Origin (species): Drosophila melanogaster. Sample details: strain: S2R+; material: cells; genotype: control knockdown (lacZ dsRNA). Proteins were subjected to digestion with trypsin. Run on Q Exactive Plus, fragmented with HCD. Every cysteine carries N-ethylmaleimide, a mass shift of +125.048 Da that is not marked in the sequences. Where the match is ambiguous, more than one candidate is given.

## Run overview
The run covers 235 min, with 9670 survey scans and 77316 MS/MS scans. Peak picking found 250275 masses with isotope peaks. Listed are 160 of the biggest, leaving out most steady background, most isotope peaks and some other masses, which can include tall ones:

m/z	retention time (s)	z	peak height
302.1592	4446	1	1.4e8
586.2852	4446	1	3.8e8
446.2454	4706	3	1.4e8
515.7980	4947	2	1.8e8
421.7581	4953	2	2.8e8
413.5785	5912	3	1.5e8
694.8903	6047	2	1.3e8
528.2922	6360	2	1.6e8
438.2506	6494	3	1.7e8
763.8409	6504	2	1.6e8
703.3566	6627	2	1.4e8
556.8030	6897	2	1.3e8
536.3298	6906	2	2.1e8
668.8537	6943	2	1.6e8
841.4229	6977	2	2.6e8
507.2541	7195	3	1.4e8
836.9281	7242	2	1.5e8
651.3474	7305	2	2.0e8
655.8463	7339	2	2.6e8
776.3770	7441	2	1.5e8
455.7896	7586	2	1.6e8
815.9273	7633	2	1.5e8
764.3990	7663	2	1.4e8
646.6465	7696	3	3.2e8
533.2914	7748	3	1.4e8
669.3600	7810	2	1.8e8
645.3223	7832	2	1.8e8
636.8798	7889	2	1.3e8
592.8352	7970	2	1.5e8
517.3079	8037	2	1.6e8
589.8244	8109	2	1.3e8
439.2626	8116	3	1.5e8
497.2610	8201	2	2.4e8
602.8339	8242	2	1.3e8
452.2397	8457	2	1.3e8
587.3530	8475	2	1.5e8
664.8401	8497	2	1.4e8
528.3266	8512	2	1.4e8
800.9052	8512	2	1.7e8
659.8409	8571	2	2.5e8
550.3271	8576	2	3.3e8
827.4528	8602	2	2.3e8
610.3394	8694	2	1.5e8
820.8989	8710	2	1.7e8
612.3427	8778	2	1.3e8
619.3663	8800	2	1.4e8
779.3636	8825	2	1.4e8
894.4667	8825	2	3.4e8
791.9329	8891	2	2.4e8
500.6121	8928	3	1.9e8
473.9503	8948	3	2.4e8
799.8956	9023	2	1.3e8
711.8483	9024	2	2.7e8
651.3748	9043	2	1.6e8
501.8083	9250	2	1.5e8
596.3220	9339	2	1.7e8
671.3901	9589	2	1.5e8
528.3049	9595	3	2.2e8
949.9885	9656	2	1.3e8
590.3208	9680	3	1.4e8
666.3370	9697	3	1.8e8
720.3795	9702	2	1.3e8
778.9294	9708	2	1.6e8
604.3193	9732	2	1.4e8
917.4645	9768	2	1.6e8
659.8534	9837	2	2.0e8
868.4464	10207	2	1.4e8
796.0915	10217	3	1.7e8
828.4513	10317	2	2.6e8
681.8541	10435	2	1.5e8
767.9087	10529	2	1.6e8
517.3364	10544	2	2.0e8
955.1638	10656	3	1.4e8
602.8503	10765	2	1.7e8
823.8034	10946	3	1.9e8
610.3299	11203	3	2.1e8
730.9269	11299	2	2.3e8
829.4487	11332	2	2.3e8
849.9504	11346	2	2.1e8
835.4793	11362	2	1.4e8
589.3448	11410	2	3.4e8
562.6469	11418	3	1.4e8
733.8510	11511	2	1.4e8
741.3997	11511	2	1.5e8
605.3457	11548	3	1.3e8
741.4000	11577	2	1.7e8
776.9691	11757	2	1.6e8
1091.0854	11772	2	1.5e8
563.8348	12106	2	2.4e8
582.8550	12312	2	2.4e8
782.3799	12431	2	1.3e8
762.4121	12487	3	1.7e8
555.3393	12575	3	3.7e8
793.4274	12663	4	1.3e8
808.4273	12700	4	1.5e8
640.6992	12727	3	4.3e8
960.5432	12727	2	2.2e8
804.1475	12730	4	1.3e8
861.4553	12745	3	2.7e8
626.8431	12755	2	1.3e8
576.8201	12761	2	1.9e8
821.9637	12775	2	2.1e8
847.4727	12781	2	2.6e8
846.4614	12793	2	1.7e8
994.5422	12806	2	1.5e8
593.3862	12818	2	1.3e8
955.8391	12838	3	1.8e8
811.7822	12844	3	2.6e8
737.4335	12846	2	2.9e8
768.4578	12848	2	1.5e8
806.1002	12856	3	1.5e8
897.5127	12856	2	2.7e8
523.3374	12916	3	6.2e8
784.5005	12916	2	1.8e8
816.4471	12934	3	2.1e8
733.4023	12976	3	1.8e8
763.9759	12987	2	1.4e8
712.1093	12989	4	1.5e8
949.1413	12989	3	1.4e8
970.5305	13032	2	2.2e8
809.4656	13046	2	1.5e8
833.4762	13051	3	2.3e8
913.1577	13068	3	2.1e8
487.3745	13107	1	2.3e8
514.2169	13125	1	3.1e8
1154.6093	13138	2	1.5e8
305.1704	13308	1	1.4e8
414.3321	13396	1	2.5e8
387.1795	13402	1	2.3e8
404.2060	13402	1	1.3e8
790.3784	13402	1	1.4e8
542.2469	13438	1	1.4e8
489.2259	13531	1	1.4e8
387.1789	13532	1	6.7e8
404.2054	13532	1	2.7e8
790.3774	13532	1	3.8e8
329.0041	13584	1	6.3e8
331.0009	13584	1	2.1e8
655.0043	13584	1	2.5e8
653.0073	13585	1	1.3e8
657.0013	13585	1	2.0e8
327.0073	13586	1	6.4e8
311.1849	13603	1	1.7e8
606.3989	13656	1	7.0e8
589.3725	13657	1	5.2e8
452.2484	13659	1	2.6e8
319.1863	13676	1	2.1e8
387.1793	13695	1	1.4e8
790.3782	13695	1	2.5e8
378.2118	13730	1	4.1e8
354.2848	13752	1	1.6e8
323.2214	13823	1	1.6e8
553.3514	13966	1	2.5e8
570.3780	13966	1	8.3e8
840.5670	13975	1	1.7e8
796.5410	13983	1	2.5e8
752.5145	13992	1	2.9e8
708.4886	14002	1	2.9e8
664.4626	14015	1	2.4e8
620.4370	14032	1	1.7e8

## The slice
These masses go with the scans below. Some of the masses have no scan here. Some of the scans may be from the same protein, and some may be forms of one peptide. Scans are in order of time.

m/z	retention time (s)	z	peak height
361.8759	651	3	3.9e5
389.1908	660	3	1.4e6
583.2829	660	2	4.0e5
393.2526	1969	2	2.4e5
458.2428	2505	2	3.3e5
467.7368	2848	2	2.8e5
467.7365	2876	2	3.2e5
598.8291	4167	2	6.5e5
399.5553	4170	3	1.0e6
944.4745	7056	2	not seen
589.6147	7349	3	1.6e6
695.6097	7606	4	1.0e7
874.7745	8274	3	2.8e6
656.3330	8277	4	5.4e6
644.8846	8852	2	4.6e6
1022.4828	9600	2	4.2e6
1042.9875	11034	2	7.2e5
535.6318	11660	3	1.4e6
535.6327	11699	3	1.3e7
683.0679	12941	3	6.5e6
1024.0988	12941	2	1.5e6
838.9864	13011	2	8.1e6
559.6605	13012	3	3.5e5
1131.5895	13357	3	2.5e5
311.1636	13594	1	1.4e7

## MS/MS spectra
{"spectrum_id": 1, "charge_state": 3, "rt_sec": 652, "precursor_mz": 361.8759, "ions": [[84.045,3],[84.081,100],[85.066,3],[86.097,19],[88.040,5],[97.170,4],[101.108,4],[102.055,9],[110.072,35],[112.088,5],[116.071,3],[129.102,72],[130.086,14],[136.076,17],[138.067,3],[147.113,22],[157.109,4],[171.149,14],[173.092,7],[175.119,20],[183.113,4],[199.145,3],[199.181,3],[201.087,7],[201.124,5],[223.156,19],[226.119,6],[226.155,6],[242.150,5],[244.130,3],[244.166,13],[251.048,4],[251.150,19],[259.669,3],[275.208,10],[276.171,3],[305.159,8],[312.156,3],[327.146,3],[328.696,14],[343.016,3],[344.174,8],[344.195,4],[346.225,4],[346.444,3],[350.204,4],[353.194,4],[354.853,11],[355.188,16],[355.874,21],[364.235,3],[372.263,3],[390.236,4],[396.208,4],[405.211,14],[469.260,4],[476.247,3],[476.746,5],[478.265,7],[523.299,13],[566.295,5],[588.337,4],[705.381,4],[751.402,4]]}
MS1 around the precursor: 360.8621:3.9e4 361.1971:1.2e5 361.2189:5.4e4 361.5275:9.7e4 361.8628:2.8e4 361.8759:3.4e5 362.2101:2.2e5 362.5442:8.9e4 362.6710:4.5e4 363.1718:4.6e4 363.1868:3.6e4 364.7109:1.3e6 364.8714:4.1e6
Ions assigned: 147.113 [y1 +K]; 275.208 [y2 +K]; 390.236 [y3 +D]; 259.669 [y4^2 +K]; 251.150 [b2 +HI]; 364.235 [b3 +L]; 566.295 [b5 +SD]; 405.211 [b7^2 +KD]; 469.260 [b8^2 +K]; 129.102 [y1-18]; 130.086 [y1-17]; 346.225 [b3-18]; 396.208 [b7-18^2]; 223.156 [a2]; 355.874 [parent-18^3]; 84.081 [imm. K-17]; 86.097 [imm. L/I]; 88.040 [imm. D]; 101.108 [imm. K]; 110.072 [imm. H]
Leading candidate: HILSDKDKK (99%)

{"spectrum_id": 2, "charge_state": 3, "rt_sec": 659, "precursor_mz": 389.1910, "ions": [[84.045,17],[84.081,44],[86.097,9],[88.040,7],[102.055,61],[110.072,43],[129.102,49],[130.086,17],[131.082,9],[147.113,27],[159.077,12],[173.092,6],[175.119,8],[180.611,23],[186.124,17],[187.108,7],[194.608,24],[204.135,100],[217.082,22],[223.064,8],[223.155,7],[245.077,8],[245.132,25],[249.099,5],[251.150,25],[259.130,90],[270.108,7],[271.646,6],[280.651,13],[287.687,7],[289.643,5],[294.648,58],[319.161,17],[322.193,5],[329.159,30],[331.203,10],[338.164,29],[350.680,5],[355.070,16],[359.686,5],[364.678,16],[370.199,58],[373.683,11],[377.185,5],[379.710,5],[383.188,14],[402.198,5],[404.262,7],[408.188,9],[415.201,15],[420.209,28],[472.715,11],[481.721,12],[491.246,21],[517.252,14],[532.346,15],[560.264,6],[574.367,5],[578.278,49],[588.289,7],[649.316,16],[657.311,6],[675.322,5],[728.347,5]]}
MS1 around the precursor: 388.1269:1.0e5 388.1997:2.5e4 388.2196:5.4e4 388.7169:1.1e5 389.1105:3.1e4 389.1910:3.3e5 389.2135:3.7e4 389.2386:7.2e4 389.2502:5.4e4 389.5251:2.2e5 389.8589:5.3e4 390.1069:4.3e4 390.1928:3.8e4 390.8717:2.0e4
Ions assigned: 147.113 [y1 +K]; 204.135 [y2 +G]; 319.161 [y3 +D]; 420.209 [y4 +T]; 491.246 [y5 +A]; 578.278 [y6 +S]; 289.643 [y6^2]; 649.316 [y7 +A]; 251.150 [b2 +HL]; 194.608 [b3^2 +H]; 517.252 [b4 +E]; 259.130 [b4^2]; 588.289 [b5 +A]; 294.648 [b5^2]; 675.322 [b6 +S]; 338.164 [b6^2]; 373.683 [b7^2 +A]; 481.721 [b9^2 +TD]; 129.102 [y1-18]; 130.086 [y1-17]; 186.124 [y2-18]; 187.108 [y2-17]; 402.198 [y4-18]; 560.264 [y6-18]; 370.199 [b3-18]; 657.311 [b6-18]; 329.159 [b6-18^2]; 728.347 [b7-18]; 364.678 [b7-18^2]; 415.201 [b8-18^2]; 472.715 [b9-18^2]; 223.155 [a2]; 383.188 [parent-18^3]; 131.082 [int. AS-28]; 159.077 [int. AS]; 173.092 [int. AT]; 217.082 [int. TD]; 84.045 [imm. E-18]; 84.081 [imm. K-17]; 86.097 [imm. L/I]; 88.040 [imm. D]; 102.055 [imm. E]; 110.072 [imm. H]
Leading candidate: HLHEASATDGK (99%)

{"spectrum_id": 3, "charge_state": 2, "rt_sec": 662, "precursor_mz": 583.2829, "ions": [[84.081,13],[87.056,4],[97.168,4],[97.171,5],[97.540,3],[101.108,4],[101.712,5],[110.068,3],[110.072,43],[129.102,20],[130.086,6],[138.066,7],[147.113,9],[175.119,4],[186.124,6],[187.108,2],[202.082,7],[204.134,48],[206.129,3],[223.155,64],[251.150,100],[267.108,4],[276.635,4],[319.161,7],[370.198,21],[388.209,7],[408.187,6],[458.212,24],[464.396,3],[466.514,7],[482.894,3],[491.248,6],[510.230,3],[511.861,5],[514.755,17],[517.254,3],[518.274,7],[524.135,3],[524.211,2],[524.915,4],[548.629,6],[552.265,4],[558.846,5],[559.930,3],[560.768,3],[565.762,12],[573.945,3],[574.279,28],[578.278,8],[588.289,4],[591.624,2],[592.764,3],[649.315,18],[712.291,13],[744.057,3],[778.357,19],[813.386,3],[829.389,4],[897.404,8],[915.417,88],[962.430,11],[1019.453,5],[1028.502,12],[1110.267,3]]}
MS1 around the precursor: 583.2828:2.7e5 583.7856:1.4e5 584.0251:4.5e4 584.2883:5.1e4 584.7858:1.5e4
The same neutral mass as scan 2, at another charge and at about the same time. Recurring here: scan 2's b4, b5, y1, y2, y3, y5, y6 and y7.
Ions assigned: 147.113 [y1 +K]; 204.134 [y2 +G]; 319.161 [y3 +D]; 491.248 [y5 +AT]; 578.278 [y6 +S]; 649.315 [y7 +A]; 778.357 [y8 +E]; 915.417 [y9 +H]; 458.212 [y9^2]; 1028.502 [y10 +L]; 514.755 [y10^2]; 251.150 [b2 +HL]; 388.209 [b3 +H]; 517.254 [b4 +E]; 588.289 [b5 +A]; 962.430 [b9]; 1019.453 [b10 +G]; 510.230 [b10^2]; 129.102 [y1-18]; 130.086 [y1-17]; 186.124 [y2-18]; 187.108 [y2-17]; 897.404 [y9-18]; 370.198 [b3-18]; 829.389 [b8-18]; 223.155 [a2]; 574.279 [parent-18^2]; 267.108 [int. HE]; 84.081 [imm. K-17]; 101.108 [imm. K]; 110.072 [imm. H]
Leading candidate: HLHEASATDGK (99%)

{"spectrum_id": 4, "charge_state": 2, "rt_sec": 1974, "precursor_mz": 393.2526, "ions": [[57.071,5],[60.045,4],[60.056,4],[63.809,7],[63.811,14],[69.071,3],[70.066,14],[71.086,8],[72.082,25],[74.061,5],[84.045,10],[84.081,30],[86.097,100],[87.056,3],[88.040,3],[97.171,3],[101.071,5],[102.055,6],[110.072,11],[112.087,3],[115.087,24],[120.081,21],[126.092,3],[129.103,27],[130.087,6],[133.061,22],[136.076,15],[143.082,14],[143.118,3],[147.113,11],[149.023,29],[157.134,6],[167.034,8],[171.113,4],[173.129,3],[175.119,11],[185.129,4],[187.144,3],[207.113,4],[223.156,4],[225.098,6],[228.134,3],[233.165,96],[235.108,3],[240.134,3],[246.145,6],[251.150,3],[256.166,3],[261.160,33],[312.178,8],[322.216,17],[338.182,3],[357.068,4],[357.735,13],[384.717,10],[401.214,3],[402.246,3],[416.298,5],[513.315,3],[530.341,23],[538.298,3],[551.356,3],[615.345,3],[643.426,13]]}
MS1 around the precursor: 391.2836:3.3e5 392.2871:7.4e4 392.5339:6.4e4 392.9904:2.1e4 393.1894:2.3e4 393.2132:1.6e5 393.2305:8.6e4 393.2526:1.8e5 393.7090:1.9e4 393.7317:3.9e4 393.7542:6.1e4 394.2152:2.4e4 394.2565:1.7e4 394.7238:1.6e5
Ions assigned: 147.113 [y1 +K]; 416.298 [y3 +LR]; 530.341 [y4 +N]; 643.426 [y5 +I]; 322.216 [y5^2]; 357.735 [y6^2 +A]; 143.082 [b2 +AA]; 256.166 [b3 +I]; 129.103 [y1-18]; 130.087 [y1-17]; 513.315 [y4-17]; 115.087 [a2]; 84.081 [imm. K-17]; 86.097 [imm. L/I]; 87.056 [imm. N]; 112.087 [imm. R-17]
Leading candidate: AAINLRK (98%)

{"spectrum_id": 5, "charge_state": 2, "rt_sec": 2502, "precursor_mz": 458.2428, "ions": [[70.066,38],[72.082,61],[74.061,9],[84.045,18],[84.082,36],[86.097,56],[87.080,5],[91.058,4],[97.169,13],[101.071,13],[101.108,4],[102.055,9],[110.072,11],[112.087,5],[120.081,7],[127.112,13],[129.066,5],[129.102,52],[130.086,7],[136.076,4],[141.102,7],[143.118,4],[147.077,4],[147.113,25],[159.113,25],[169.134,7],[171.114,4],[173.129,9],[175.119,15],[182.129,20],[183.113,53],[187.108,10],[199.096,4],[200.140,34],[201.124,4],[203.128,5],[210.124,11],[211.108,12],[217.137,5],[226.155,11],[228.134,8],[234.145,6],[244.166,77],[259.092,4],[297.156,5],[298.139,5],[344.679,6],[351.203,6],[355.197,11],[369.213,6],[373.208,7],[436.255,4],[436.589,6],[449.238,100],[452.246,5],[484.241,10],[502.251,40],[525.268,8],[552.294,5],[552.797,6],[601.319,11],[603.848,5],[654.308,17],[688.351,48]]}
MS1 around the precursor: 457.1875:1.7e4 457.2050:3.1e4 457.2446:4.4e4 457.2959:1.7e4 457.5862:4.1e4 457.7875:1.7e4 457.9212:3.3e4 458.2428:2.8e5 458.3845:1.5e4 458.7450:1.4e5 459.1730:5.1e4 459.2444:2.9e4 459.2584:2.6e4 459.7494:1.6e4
Ions assigned: 147.113 [y1 +K]; 244.166 [y2 +P]; 373.208 [y3 +E]; 502.251 [y4 +E]; 601.319 [y5 +V]; 688.351 [y6 +S]; 344.679 [y6^2]; 228.134 [b2 +QV]; 129.102 [y1-18]; 130.086 [y1-17]; 226.155 [y2-18]; 355.197 [y3-18]; 484.241 [y4-18]; 210.124 [b2-18]; 211.108 [b2-17]; 297.156 [b3-18]; 298.139 [b3-17]; 525.268 [b5-18]; 654.308 [b6-18]; 101.071 [a1]; 200.140 [a2]; 449.238 [parent-18^2]; 159.113 [int. VS-28]; 187.108 [int. VS]; 259.092 [int. EE]; 70.066 [imm. P]; 72.082 [imm. V]; 84.045 [imm. E-18]; 84.082 [imm. K-17]; 101.108 [imm. K]; 102.055 [imm. E]
Leading candidate: QVSVEEPK (99%)

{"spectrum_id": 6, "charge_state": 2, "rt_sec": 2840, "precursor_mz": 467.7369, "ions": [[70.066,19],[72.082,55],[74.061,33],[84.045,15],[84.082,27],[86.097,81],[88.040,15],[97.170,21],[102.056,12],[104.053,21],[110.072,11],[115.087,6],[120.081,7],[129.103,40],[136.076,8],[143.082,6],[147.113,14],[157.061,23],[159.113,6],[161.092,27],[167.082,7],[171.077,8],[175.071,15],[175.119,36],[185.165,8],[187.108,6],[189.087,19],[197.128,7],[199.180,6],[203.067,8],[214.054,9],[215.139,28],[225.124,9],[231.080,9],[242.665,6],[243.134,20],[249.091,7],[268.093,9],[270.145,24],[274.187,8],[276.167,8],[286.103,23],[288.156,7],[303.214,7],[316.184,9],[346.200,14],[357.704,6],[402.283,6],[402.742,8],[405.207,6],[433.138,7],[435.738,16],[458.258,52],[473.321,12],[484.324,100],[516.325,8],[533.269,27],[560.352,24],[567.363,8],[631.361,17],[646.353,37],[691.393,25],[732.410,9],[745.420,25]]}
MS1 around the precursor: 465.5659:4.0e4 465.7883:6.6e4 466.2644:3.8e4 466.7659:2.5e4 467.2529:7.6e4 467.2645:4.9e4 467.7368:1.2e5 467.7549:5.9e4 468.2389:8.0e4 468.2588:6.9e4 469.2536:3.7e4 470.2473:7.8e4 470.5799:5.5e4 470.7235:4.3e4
Ions assigned: 175.119 [y1 +R]; 274.187 [y2 +V]; 484.324 [y4 +PL]; 242.665 [y4^2]; 631.361 [y5 +M(+15.99)]; 316.184 [y5^2]; 732.410 [y6 +T]; 203.067 [b2 +DS]; 567.363 [y5-64]; 357.704 [y6-18^2]; 286.103 [b3-18]; 433.138 [b4-18]; 88.040 [a1]; 175.071 [a2]; 435.738 [parent-64^2]; 70.066 [imm. P]; 72.082 [imm. V]; 74.061 [imm. T]; 86.097 [imm. L/I]; 104.053 [imm. M]
Leading candidate: DSTM(+15.99)PLVR (99%)
Probably co-isolated: TSVLQETR (2+), giving 189.087 [b2]; 276.167 [y2]; 288.156 [b3]; 405.207 [y3]; 533.269 [y4]; 646.353 [y5]; 745.420 [y6]

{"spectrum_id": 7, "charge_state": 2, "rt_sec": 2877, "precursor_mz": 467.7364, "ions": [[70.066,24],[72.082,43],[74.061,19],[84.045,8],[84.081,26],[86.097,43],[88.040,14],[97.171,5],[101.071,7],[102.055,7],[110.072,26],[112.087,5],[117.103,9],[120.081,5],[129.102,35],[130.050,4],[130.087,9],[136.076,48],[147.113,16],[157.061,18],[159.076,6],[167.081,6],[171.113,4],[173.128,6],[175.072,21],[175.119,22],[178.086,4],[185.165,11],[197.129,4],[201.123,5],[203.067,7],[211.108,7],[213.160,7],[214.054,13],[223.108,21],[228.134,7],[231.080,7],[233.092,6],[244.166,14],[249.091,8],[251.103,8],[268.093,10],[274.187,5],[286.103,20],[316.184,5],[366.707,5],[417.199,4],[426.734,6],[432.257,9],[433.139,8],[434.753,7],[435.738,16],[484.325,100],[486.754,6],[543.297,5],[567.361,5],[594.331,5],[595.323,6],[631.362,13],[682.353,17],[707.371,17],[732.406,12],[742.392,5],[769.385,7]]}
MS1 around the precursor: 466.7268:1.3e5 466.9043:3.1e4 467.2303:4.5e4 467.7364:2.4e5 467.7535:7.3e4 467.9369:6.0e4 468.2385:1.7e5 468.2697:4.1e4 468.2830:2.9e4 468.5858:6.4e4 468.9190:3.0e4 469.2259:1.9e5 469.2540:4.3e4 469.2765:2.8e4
Same precursor as scan 6. The peaks in common include scan 6's b2, y1, y2, y4, y5, y5^2 and y6.
Ions assigned: 175.119 [y1 +R]; 274.187 [y2 +V]; 484.325 [y4 +PL]; 631.362 [y5 +M(+15.99)]; 316.184 [y5^2]; 732.406 [y6 +T]; 366.707 [y6^2]; 203.067 [b2 +DS]; 567.361 [y5-64]; 286.103 [b3-18]; 433.139 [b4-18]; 88.040 [a1]; 175.072 [a2]; 435.738 [parent-64^2]; 70.066 [imm. P]; 72.082 [imm. V]; 74.061 [imm. T]; 86.097 [imm. L/I]; 112.087 [imm. R-17]
Leading candidate: DSTM(+15.99)PLVR (98%)

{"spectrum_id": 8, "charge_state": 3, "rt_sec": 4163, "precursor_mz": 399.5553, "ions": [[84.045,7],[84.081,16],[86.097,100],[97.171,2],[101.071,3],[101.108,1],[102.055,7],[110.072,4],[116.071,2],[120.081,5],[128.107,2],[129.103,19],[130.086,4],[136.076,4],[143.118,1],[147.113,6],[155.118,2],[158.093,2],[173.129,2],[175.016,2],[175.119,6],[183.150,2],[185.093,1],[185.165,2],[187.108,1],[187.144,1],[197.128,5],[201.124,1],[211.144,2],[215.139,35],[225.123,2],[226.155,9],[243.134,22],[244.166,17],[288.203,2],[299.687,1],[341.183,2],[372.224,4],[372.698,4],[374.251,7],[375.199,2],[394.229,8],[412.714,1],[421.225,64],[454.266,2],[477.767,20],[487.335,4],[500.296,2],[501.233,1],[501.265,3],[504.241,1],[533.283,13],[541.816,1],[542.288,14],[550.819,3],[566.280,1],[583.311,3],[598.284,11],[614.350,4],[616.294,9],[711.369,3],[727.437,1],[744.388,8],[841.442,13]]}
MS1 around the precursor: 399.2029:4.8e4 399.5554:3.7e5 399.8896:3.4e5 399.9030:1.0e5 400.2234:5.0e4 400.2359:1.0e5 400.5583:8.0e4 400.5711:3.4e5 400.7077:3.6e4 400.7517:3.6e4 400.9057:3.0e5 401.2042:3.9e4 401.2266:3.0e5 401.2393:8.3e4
Ions assigned: 147.113 [y1 +K]; 244.166 [y2 +P]; 372.224 [y4 +GA]; 501.265 [y5 +E]; 616.294 [y6 +D]; 744.388 [y7 +K]; 372.698 [y7^2]; 841.442 [y8 +P]; 421.225 [y8^2]; 477.767 [y9^2 +L]; 542.288 [y10^2 +E]; 243.134 [b2 +IE]; 129.103 [y1-18]; 130.086 [y1-17]; 226.155 [y2-18]; 598.284 [y6-18]; 412.714 [y8-17^2]; 533.283 [y10-18^2]; 225.123 [b2-18]; 215.139 [a2]; 183.150 [int. LP-28]; 211.144 [int. LP]; 341.183 [int. PKD]; 454.266 [int. LPKD]; 84.045 [imm. E-18]; 84.081 [imm. K-17]; 86.097 [imm. L/I]; 101.108 [imm. K]; 102.055 [imm. E]
Leading candidate: IELPKDEGAPK (99%)

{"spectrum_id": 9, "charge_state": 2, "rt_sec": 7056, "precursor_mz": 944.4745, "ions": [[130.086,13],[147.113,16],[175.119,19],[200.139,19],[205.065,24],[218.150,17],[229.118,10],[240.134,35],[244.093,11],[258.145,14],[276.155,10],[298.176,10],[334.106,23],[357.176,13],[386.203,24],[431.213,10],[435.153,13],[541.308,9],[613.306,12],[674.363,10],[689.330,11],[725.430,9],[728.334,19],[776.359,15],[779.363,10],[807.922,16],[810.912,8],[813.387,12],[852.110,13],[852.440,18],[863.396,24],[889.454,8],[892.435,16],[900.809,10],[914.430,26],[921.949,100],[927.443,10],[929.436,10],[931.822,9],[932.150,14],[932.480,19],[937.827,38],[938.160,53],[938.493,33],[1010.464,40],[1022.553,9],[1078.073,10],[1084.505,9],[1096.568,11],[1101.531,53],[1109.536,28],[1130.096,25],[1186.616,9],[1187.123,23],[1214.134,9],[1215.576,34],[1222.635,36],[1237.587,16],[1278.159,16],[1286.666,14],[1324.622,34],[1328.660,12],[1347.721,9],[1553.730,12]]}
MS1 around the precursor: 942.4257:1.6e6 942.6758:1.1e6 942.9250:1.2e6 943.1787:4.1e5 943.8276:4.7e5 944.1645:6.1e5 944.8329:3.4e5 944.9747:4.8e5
Ions assigned: 147.113 [y1 +K]; 613.306 [y5]; 728.334 [y6 +D]; 1101.531 [y9 +PYL]; 1215.576 [y10 +N]; 1328.660 [y11 +L]; 431.213 [b4]; 130.086 [y1-17]; 1084.505 [y9-17]; 1553.730 [y13-18]; 298.176 [b3-18]
Leading candidate: TTIDQLNPYLDSHQNK with an M+1 precursor (90%)

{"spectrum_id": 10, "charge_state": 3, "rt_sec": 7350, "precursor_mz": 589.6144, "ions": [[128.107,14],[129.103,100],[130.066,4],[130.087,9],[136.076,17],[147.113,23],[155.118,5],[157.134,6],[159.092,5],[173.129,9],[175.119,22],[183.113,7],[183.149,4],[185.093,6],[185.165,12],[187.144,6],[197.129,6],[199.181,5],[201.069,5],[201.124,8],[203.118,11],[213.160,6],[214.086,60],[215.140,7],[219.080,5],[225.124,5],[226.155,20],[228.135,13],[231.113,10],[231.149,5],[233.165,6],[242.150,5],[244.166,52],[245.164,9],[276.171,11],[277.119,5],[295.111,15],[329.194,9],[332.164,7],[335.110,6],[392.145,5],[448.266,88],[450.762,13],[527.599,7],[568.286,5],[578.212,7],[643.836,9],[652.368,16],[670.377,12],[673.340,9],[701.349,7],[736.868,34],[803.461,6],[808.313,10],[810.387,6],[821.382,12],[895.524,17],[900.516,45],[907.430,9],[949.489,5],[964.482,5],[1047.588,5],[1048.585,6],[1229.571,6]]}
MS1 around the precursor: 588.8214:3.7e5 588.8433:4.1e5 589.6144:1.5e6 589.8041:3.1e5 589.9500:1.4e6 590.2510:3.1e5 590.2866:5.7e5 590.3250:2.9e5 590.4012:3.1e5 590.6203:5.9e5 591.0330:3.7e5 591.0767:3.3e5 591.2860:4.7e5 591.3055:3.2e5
Ions assigned: 147.113 [y1 +K]; 244.166 [y2 +P]; 670.377 [y6]; 895.524 [y8 +PK]; 448.266 [y8^2]; 643.836 [y11^2 +FED]; 701.349 [y12^2 +D]; 736.868 [y13^2 +A]; 810.387 [y14^2 +M(+15.99)]; 295.111 [b2 +FM(+15.99)]; 129.103 [y1-18]; 130.087 [y1-17]; 226.155 [y2-18]; 652.368 [y6-18]; 231.113 [b2-64]; 808.313 [b7-64]; 568.286 [parent-64^3]; 392.145 [int. DFE]
Leading candidate: FM(+15.99)ADFEDPKDTPLPK (99%)

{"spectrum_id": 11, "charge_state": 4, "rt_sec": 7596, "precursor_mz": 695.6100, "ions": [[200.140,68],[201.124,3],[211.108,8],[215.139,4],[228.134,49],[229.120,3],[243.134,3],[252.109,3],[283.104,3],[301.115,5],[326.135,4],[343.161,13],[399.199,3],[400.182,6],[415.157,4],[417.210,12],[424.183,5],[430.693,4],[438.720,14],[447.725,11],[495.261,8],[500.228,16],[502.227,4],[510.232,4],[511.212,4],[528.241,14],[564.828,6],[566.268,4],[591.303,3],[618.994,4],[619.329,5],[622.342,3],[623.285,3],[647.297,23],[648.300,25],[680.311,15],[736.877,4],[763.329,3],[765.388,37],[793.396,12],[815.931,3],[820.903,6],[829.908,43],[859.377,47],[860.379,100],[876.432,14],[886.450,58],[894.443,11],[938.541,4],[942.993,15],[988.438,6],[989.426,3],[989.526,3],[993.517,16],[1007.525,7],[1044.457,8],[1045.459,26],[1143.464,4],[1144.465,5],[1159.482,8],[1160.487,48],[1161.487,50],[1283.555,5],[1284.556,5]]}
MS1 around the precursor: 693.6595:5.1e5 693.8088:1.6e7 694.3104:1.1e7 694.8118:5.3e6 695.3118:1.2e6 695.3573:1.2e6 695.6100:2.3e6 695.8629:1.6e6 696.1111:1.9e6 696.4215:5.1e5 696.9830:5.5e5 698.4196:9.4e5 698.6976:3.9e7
Ions assigned: 564.828 [y9^2]; 622.342 [y10^2 +D]; 736.877 [y12^2 +ND]; 765.388 [y13^2 +G]; 829.908 [y14^2 +E]; 886.450 [y15^2 +I]; 591.303 [y15^3]; 942.993 [y16^2 +I]; 993.517 [y17^2 +T]; 252.109 [b2 +NH]; 566.268 [b6]; 623.285 [b7 +G]; 680.311 [b8 +G]; 793.396 [b9 +I]; 894.443 [b10 +T]; 447.725 [b10^2]; 1007.525 [b11 +I]; 820.903 [y14-18^2]; 876.432 [b10-18]; 438.720 [b10-18^2]; 495.261 [b11-18^2]; 228.134 [int. GLG]; 283.104 [int. EGN-18]; 301.115 [int. EGN]
Leading candidate: NHGSGLGGITIIEGNDDERENLIAKR with an M+1 precursor (90%)

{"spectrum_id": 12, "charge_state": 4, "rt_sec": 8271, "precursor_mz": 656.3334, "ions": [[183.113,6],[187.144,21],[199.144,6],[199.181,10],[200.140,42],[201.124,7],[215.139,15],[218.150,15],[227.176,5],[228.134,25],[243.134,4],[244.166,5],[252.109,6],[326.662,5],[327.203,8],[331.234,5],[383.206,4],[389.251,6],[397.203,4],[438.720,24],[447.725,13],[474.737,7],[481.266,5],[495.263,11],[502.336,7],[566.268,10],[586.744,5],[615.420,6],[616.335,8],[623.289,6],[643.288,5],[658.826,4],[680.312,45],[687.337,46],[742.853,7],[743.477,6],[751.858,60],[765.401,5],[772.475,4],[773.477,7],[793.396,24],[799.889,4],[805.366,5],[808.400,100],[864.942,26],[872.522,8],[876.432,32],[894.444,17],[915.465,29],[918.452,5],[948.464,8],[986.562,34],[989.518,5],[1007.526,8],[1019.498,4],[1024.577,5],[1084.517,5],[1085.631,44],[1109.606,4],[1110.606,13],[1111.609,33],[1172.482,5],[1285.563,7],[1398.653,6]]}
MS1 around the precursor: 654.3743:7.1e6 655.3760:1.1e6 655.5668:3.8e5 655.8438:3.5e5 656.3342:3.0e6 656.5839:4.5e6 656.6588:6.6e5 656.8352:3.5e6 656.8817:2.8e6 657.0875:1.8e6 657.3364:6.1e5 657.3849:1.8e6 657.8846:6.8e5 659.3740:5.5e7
Ions assigned: 218.150 [y2 +AK]; 331.234 [y3 +I]; 658.826 [y11^2]; 687.337 [y12^2 +G]; 751.858 [y13^2 +E]; 808.400 [y14^2 +I]; 864.942 [y15^2 +I]; 915.465 [y16^2 +T]; 252.109 [b2 +NH]; 566.268 [b6]; 623.289 [b7 +G]; 680.312 [b8 +G]; 793.396 [b9 +I]; 397.203 [b9^2]; 894.444 [b10 +T]; 447.725 [b10^2]; 1007.526 [b11 +I]; 200.140 [y2-18]; 201.124 [y2-17]; 742.853 [y13-18^2]; 799.889 [y14-17^2]; 876.432 [b10-18]; 438.720 [b10-18^2]; 989.518 [b11-18]; 495.263 [b11-18^2]; 765.401 [a9]; 187.144 [int. IT-28]; 199.181 [int. II-28]; 215.139 [int. IT]; 227.176 [int. II]; 243.134 [int. IE]
Leading candidate: NHGSGLGGITIIEGNDDERENLIAK (99%)
Probably co-isolated: NIVNEQILLTR (2+), giving 228.134 [b2]; 327.203 [b3]; 389.251 [y3]; 502.336 [y4]; 615.420 [y5]; 743.477 [y6]; 872.522 [y7]; 986.562 [y8]; 1085.631 [y9]

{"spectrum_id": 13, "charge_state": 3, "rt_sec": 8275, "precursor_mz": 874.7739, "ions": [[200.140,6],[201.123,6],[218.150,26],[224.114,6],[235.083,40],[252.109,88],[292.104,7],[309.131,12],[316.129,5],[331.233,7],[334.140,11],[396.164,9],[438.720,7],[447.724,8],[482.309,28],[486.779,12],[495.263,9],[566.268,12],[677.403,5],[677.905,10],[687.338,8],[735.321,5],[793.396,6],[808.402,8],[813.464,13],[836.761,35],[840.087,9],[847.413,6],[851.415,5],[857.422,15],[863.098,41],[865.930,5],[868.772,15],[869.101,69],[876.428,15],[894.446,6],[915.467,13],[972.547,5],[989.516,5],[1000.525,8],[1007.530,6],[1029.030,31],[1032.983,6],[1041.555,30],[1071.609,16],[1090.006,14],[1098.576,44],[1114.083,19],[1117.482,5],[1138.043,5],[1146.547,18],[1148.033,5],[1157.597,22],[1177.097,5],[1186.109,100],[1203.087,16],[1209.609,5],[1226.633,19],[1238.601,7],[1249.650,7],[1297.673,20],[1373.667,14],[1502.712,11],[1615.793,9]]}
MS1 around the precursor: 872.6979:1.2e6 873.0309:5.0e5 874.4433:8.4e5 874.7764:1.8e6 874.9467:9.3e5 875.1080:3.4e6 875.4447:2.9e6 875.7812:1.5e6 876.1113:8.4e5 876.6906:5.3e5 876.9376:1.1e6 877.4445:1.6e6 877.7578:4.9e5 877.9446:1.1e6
The same neutral mass as scan 12, at another charge and at about the same time. Shared peaks include scan 12's b10, b10^2, b11, y2, y3, y12^2, y14^2 and y16^2.
Ions assigned: 218.150 [y2 +AK]; 331.233 [y3 +I]; 972.547 [y8]; 486.779 [y8^2]; 1373.667 [y12]; 687.338 [y12^2]; 1502.712 [y13 +E]; 1615.793 [y14 +I]; 808.402 [y14^2]; 915.467 [y16^2 +TI]; 1000.525 [y18^2 +GI]; 1029.030 [y19^2 +G]; 1114.083 [y21^2 +GL]; 1157.597 [y22^2 +S]; 1186.109 [y23^2 +G]; 836.761 [y24^3 +H]; 252.109 [b2 +NH]; 309.131 [b3 +G]; 396.164 [b4 +S]; 566.268 [b6 +GL]; 793.396 [b9 +GGI]; 894.446 [b10 +T]; 447.724 [b10^2]; 1007.530 [b11 +I]; 1249.650 [b13 +IE]; 1032.983 [b20^2]; 1090.006 [b21^2 +N]; 1146.547 [b22^2 +L]; 1203.087 [b23^2 +I]; 1238.601 [b24^2 +A]; 200.140 [y2-18]; 201.123 [y2-17]; 1177.097 [y23-18^2]; 235.083 [b2-17]; 292.104 [b3-17]; 876.428 [b10-18]; 438.720 [b10-18^2]; 989.516 [b11-18]; 495.263 [b11-18^2]; 1138.043 [b22-17^2]; 224.114 [a2]; 868.772 [parent-18^3]; 869.101 [parent-17^3]
Leading candidate: NHGSGLGGITIIEGNDDERENLIAK (99%)
Probably co-isolated: YSTVAQGPMPAYPPLR (2+), giving 482.309 [y4]; 813.464 [y7]; 1041.555 [y9]; 1098.576 [y10]; 1226.633 [y11]; 1297.673 [y12]

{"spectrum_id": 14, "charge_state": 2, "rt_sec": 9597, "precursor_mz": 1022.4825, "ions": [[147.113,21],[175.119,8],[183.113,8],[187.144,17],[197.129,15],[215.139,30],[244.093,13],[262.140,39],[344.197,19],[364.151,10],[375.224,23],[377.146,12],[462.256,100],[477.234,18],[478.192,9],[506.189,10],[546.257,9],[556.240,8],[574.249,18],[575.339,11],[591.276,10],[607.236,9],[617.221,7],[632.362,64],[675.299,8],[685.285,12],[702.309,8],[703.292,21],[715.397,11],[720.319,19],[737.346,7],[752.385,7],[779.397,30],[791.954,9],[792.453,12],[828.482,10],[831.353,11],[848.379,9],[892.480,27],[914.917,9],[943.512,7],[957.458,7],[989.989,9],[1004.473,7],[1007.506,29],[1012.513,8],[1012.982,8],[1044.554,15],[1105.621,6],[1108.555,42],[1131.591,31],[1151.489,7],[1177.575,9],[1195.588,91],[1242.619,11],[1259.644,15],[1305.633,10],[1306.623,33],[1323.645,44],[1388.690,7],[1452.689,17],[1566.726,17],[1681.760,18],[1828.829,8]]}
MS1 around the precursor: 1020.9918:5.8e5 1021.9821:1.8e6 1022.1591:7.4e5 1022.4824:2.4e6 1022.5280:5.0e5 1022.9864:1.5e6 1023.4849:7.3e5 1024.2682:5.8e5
Ions assigned: 147.113 [y1 +K]; 262.140 [y2 +D]; 375.224 [y3 +L]; 462.256 [y4 +S]; 575.339 [y5 +L]; 632.362 [y6 +G]; 779.397 [y7 +M(+15.99)]; 892.480 [y8 +L]; 1007.506 [y9 +D]; 1108.555 [y10 +T]; 1195.588 [y11 +S]; 1323.645 [y12 +Q]; 1452.689 [y13 +E]; 1566.726 [y14 +N]; 1681.760 [y15 +D]; 1828.829 [y16 +F]; 914.917 [y16^2]; 215.139 [b2 +LT]; 477.234 [b4 +FD]; 591.276 [b5 +N]; 720.319 [b6 +E]; 848.379 [b7 +Q]; 1151.489 [b10 +STD]; 715.397 [y7-64]; 828.482 [y8-64]; 943.512 [y9-64]; 1044.554 [y10-64]; 1131.591 [y11-64]; 1177.575 [y11-18]; 1259.644 [y12-64]; 1305.633 [y12-18]; 1306.623 [y12-17]; 1388.690 [y13-64]; 197.129 [b2-18]; 344.197 [b3-18]; 574.249 [b5-17]; 702.309 [b6-18]; 703.292 [b6-17]; 831.353 [b7-17]; 187.144 [a2]; 989.989 [parent-64^2]; 1012.982 [parent-18^2]; 244.093 [int. NE]; 364.151 [int. TFD]; 377.146 [int. FDN]; 478.192 [int. TFDN]; 506.189 [int. FDNE]
Leading candidate: LTFDNEQSTDLM(+15.99)GLSLDK with an M+1 precursor (99%)

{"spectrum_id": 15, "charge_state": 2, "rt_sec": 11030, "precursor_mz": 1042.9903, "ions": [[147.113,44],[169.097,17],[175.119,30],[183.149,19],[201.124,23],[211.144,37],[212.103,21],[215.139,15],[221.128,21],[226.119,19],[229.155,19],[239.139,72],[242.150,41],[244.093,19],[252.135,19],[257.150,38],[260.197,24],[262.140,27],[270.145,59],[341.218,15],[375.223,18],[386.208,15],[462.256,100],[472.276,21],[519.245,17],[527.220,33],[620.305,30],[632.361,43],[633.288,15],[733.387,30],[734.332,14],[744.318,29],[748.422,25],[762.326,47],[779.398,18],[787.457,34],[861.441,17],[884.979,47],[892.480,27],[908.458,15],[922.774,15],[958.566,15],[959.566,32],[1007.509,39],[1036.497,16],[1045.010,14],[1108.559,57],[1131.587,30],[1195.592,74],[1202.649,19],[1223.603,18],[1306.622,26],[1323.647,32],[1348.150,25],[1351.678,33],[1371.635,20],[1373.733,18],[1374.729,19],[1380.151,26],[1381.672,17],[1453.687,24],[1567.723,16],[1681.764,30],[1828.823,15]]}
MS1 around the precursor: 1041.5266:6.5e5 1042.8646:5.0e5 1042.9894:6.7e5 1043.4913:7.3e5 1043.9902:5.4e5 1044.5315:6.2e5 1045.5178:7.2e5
Ions assigned: 147.113 [y1 +K]; 262.140 [y2 +D]; 375.223 [y3 +L]; 462.256 [y4 +S]; 632.361 [y6 +GL]; 779.398 [y7 +M(+15.99)]; 892.480 [y8 +L]; 1007.509 [y9 +D]; 1108.559 [y10 +T]; 1195.592 [y11 +S]; 1323.647 [y12 +Q]; 1681.764 [y15 +DNE]; 1828.823 [y16 +F]; 257.150 [b2 +(+42.01)-LT]; 519.245 [b4 +FD]; 633.288 [b5 +N]; 762.326 [b6 +E]; 1131.587 [y11-64]; 1306.622 [y12-17]; 239.139 [b2-18]; 386.208 [b3-18]; 744.318 [b6-18]; 229.155 [a2]; 734.332 [a6]; 201.124 [int. LS]; 244.093 [int. NE]
Leading candidate: (+42.01)-LTFDNEQSTDLM(+15.99)GLSLDK (90%)

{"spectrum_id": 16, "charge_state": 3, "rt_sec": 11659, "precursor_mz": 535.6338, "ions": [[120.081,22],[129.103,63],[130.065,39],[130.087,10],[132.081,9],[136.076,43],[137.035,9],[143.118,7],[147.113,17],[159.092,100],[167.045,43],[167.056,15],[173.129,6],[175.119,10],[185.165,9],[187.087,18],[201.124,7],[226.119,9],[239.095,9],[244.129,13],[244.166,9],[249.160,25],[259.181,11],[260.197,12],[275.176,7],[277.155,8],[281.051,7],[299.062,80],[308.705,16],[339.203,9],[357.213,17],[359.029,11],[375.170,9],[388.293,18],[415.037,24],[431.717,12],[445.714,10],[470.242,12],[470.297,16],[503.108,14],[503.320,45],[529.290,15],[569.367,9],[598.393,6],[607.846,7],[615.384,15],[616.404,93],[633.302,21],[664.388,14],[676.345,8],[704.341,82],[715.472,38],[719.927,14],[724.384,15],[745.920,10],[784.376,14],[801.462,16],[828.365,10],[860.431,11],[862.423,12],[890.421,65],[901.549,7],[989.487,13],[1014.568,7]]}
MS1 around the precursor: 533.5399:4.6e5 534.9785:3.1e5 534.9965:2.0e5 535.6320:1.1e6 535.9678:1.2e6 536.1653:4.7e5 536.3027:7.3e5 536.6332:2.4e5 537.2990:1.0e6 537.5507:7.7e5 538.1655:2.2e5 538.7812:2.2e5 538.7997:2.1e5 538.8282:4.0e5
Ions assigned: 147.113 [y1 +K]; 260.197 [y2 +I]; 388.293 [y3 +K]; 616.404 [y5 +DI]; 308.705 [y5^2]; 715.472 [y6 +V]; 890.421 [b7]; 445.714 [b7^2]; 989.487 [b8 +V]; 129.103 [y1-18]; 130.087 [y1-17]; 598.393 [y5-18]; 470.242 [b4-18]; 862.423 [a7]; 357.213 [int. DIK]; 470.297 [int. DIKI]; 120.081 [imm. F]
Leading candidate: KPDFRDMVDIKIK (65%); KPDFRDMDVIKIK (10%); none of these (25%)
The peaks leave doubt about the order of one residue pair.

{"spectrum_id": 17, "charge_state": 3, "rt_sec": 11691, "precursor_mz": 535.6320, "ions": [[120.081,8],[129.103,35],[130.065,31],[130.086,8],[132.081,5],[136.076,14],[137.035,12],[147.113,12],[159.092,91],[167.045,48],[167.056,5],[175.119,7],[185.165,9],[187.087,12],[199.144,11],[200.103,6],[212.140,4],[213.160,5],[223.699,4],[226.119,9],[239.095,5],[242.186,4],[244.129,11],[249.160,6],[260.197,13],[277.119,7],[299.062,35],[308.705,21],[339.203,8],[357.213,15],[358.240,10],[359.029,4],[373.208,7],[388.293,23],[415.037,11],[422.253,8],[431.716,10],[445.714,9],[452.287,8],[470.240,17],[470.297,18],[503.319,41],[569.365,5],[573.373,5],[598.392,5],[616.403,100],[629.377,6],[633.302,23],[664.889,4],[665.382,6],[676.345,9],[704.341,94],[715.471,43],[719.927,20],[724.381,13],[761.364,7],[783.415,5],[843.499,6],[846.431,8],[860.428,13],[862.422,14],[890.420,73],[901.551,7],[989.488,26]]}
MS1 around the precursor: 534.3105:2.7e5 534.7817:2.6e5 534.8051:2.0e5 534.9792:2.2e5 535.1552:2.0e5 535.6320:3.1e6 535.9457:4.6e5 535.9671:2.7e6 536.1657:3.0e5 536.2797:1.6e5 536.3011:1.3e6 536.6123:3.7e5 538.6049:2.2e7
Ions assigned: 147.113 [y1 +K]; 260.197 [y2 +I]; 388.293 [y3 +K]; 616.403 [y5 +DI]; 308.705 [y5^2]; 715.471 [y6 +V]; 358.240 [y6^2]; 890.420 [b7]; 445.714 [b7^2]; 989.488 [b8 +V]; 129.103 [y1-18]; 130.086 [y1-17]; 242.186 [y2-18]; 598.392 [y5-18]; 470.240 [b4-18]; 862.422 [a7]; 357.213 [int. DIK]; 470.297 [int. DIKI]; 120.081 [imm. F]
Leading candidate: KPDFRDMVDIKIK (60%); KPDFRDMDVIKIK (10%); none of these (30%)
The peaks leave doubt about the order of one residue pair.

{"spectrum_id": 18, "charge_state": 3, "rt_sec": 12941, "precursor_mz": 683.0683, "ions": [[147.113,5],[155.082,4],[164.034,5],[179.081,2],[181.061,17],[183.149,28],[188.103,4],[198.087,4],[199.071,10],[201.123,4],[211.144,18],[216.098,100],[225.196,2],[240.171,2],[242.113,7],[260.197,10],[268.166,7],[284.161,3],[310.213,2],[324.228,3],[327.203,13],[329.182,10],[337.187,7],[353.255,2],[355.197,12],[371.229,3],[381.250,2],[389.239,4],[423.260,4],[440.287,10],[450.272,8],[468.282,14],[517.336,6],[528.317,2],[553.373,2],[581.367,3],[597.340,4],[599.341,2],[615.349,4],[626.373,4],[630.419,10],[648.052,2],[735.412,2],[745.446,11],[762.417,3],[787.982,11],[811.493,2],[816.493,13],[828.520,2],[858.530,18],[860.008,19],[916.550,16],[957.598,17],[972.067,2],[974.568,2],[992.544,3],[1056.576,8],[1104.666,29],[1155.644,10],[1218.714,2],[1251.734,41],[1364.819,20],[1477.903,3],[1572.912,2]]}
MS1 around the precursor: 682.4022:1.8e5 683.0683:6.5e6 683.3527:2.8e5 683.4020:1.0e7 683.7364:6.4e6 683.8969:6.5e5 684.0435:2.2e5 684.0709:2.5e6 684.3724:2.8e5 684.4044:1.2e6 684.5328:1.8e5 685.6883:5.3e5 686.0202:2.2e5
Ions assigned: 147.113 [y1 +K]; 260.197 [y2 +L]; 389.239 [y3 +E]; 517.336 [y4 +K]; 630.419 [y5 +L]; 745.446 [y6 +D]; 858.530 [y7 +L]; 957.598 [y8 +V]; 1104.666 [y9 +F]; 1251.734 [y10 +F]; 626.373 [y10^2]; 1364.819 [y11 +L]; 1477.903 [y12 +I]; 787.982 [y13^2 +P]; 816.493 [y14^2 +G]; 860.008 [y15^2 +S]; 916.550 [y16^2 +I]; 216.098 [b2 +SQ]; 329.182 [b3 +I]; 371.229 [y3-18]; 972.067 [y17-17^2]; 198.087 [b2-18]; 199.071 [b2-17]; 188.103 [a2]; 155.082 [int. GP]; 183.149 [int. PI-28]; 201.123 [int. IS]; 211.144 [int. PI]; 242.113 [int. SGP]; 268.166 [int. GPI]; 324.228 [int. PIL]; 355.197 [int. ISGP]; 381.250 [int. GPIL]
Leading candidate: SQISGPILFFVLDLKELK (99%)

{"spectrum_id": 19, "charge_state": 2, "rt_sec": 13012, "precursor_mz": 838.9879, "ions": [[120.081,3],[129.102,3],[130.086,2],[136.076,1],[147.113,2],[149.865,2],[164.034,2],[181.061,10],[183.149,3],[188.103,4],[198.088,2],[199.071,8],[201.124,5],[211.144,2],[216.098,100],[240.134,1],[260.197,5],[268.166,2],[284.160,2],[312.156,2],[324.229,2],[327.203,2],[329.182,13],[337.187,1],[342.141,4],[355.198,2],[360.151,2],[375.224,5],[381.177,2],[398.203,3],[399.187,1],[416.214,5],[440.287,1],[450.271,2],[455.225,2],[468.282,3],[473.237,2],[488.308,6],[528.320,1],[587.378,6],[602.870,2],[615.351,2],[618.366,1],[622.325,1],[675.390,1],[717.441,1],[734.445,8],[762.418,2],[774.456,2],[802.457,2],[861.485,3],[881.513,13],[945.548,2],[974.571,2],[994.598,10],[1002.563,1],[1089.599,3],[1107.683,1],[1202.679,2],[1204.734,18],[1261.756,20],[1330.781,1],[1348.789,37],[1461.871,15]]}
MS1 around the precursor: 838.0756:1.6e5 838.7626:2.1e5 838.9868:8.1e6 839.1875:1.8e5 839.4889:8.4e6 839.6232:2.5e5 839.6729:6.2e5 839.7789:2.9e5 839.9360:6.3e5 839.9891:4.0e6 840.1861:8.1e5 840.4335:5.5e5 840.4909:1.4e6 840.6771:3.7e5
Compared with scan 18, the neutral mass is about 370.22 Da lighter. The peaks in common include scan 18's b2, b3, y1 and y2. Moved by the same mass: that scan's y6 to 375.224 (y3 here), y7 to 488.308 (y4 here), y8 to 587.378 (y5 here), y9 to 734.445 (y6 here), y10 to 881.513 (y7 here).
Ions assigned: 147.113 [y1 +K]; 260.197 [y2 +L]; 375.224 [y3 +D]; 488.308 [y4 +L]; 587.378 [y5 +V]; 734.445 [y6 +F]; 881.513 [y7 +F]; 994.598 [y8 +L]; 1107.683 [y9 +I]; 1204.734 [y10 +P]; 602.870 [y10^2]; 1261.756 [y11 +G]; 1348.789 [y12 +S]; 1461.871 [y13 +I]; 216.098 [b2 +SQ]; 329.182 [b3 +I]; 416.214 [b4 +S]; 473.237 [b5 +G]; 129.102 [y1-18]; 130.086 [y1-17]; 1330.781 [y12-18]; 198.088 [b2-18]; 199.071 [b2-17]; 312.156 [b3-17]; 398.203 [b4-18]; 399.187 [b4-17]; 455.225 [b5-18]; 188.103 [a2]; 183.149 [int. PI-28]; 201.124 [int. IS]; 211.144 [int. PI]; 268.166 [int. GPI]; 324.229 [int. PIL]; 355.198 [int. ISGP]; 618.366 [int. PILFF]; 120.081 [imm. F]
Leading candidate: SQISGPILFFVLDLK (99%)

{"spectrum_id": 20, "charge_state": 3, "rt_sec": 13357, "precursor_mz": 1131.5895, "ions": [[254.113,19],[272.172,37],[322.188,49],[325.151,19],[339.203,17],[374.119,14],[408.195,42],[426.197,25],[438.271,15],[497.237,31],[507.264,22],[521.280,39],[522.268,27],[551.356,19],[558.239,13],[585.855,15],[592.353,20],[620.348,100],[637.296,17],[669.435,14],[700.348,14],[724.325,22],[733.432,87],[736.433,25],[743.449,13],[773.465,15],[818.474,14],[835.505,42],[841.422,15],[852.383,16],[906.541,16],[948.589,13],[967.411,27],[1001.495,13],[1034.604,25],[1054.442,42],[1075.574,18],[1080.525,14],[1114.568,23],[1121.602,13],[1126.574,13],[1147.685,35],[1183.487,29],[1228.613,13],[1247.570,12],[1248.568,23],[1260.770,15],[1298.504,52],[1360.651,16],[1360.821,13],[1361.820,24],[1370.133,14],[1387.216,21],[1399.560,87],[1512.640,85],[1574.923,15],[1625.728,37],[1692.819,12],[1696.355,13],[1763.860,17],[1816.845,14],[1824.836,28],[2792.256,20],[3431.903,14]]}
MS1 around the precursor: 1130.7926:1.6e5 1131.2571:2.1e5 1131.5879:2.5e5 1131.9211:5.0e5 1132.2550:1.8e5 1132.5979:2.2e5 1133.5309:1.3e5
Ions assigned: 322.188 [y2 +FR]; 522.268 [y4 +AE]; 637.296 [y5 +D]; 724.325 [y6 +S]; 852.383 [y7 +Q]; 967.411 [y8 +D]; 1054.442 [y9 +S]; 1183.487 [y10 +E]; 1298.504 [y11 +D]; 1399.560 [y12 +T]; 1512.640 [y13 +I]; 1625.728 [y14 +I]; 1824.836 [y16 +AQ]; 408.195 [b3 +IFM(+15.99)]; 521.280 [b4 +I]; 620.348 [b5 +V]; 733.432 [b6 +I]; 669.435 [b6-64]; 592.353 [a5]; 339.203 [int. PLQ]; 438.271 [int. PLQV]; 507.264 [int. FM(+15.99)IV]; 551.356 [int. PLQVL]
Leading candidate: IFM(+15.99)IVIPLQVLANVAQIITDESDQSDAEFR with an M+1 precursor (98%)

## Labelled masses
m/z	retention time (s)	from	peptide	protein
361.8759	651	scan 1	HILSDKDKK	RE59932p (Q9W366)
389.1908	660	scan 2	HLHEASATDGK	RE59932p (Q9W366)
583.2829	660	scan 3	HLHEASATDGK	RE59932p (Q9W366)
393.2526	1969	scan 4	AAINLRK	RE59932p (Q9W366)
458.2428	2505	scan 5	QVSVEEPK	RE59932p (Q9W366)
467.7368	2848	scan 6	DSTM(+15.99)PLVR	RE59932p (Q9W366)
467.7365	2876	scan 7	DSTM(+15.99)PLVR	RE59932p (Q9W366)
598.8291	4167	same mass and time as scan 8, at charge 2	IELPKDEGAPK	RE59932p (Q9W366)
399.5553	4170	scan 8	IELPKDEGAPK	RE59932p (Q9W366)
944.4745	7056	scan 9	TTIDQLNPYLDSHQNK with an M+1 precursor	RE59932p (Q9W366)
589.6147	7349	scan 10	FM(+15.99)ADFEDPKDTPLPK	snRNP-U1-70K
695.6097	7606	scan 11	NHGSGLGGITIIEGNDDERENLIAKR with an M+1 precursor	RE59932p (Q9W366)
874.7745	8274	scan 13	NHGSGLGGITIIEGNDDERENLIAK	RE59932p (Q9W366)
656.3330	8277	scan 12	NHGSGLGGITIIEGNDDERENLIAK	RE59932p (Q9W366)
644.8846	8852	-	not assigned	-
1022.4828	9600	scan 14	LTFDNEQSTDLM(+15.99)GLSLDK with an M+1 precursor	RE59932p (Q9W366)
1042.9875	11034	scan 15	(+42.01)-LTFDNEQSTDLM(+15.99)GLSLDK	RE59932p (Q9W366)
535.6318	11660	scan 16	KPDFRDMVDIKIK (uncertain)	-
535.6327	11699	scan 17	KPDFRDMVDIKIK (uncertain)	-
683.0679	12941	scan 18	SQISGPILFFVLDLKELK	RE59932p (Q9W366)
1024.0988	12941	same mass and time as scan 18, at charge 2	SQISGPILFFVLDLKELK	RE59932p (Q9W366)
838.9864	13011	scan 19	SQISGPILFFVLDLK	RE59932p (Q9W366)
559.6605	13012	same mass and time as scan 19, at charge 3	SQISGPILFFVLDLK	RE59932p (Q9W366)
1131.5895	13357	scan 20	IFM(+15.99)IVIPLQVLANVAQIITDESDQSDAEFR with an M+1 precursor	RE59932p (Q9W366)
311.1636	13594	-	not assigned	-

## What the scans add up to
- Scans 1, 2, 3, 4, 5, 6, 7, 8, 9, 11, 12, 13, 14, 15, 18, 19 and 20: 13 peptides of RE59932p (Dmel\CG12121, Q9W366). These scans cover residues 64-97, 106-123, 201-211, 285-292, 357-364, 526-564, 591-608 and 706-731 of its 738 residues.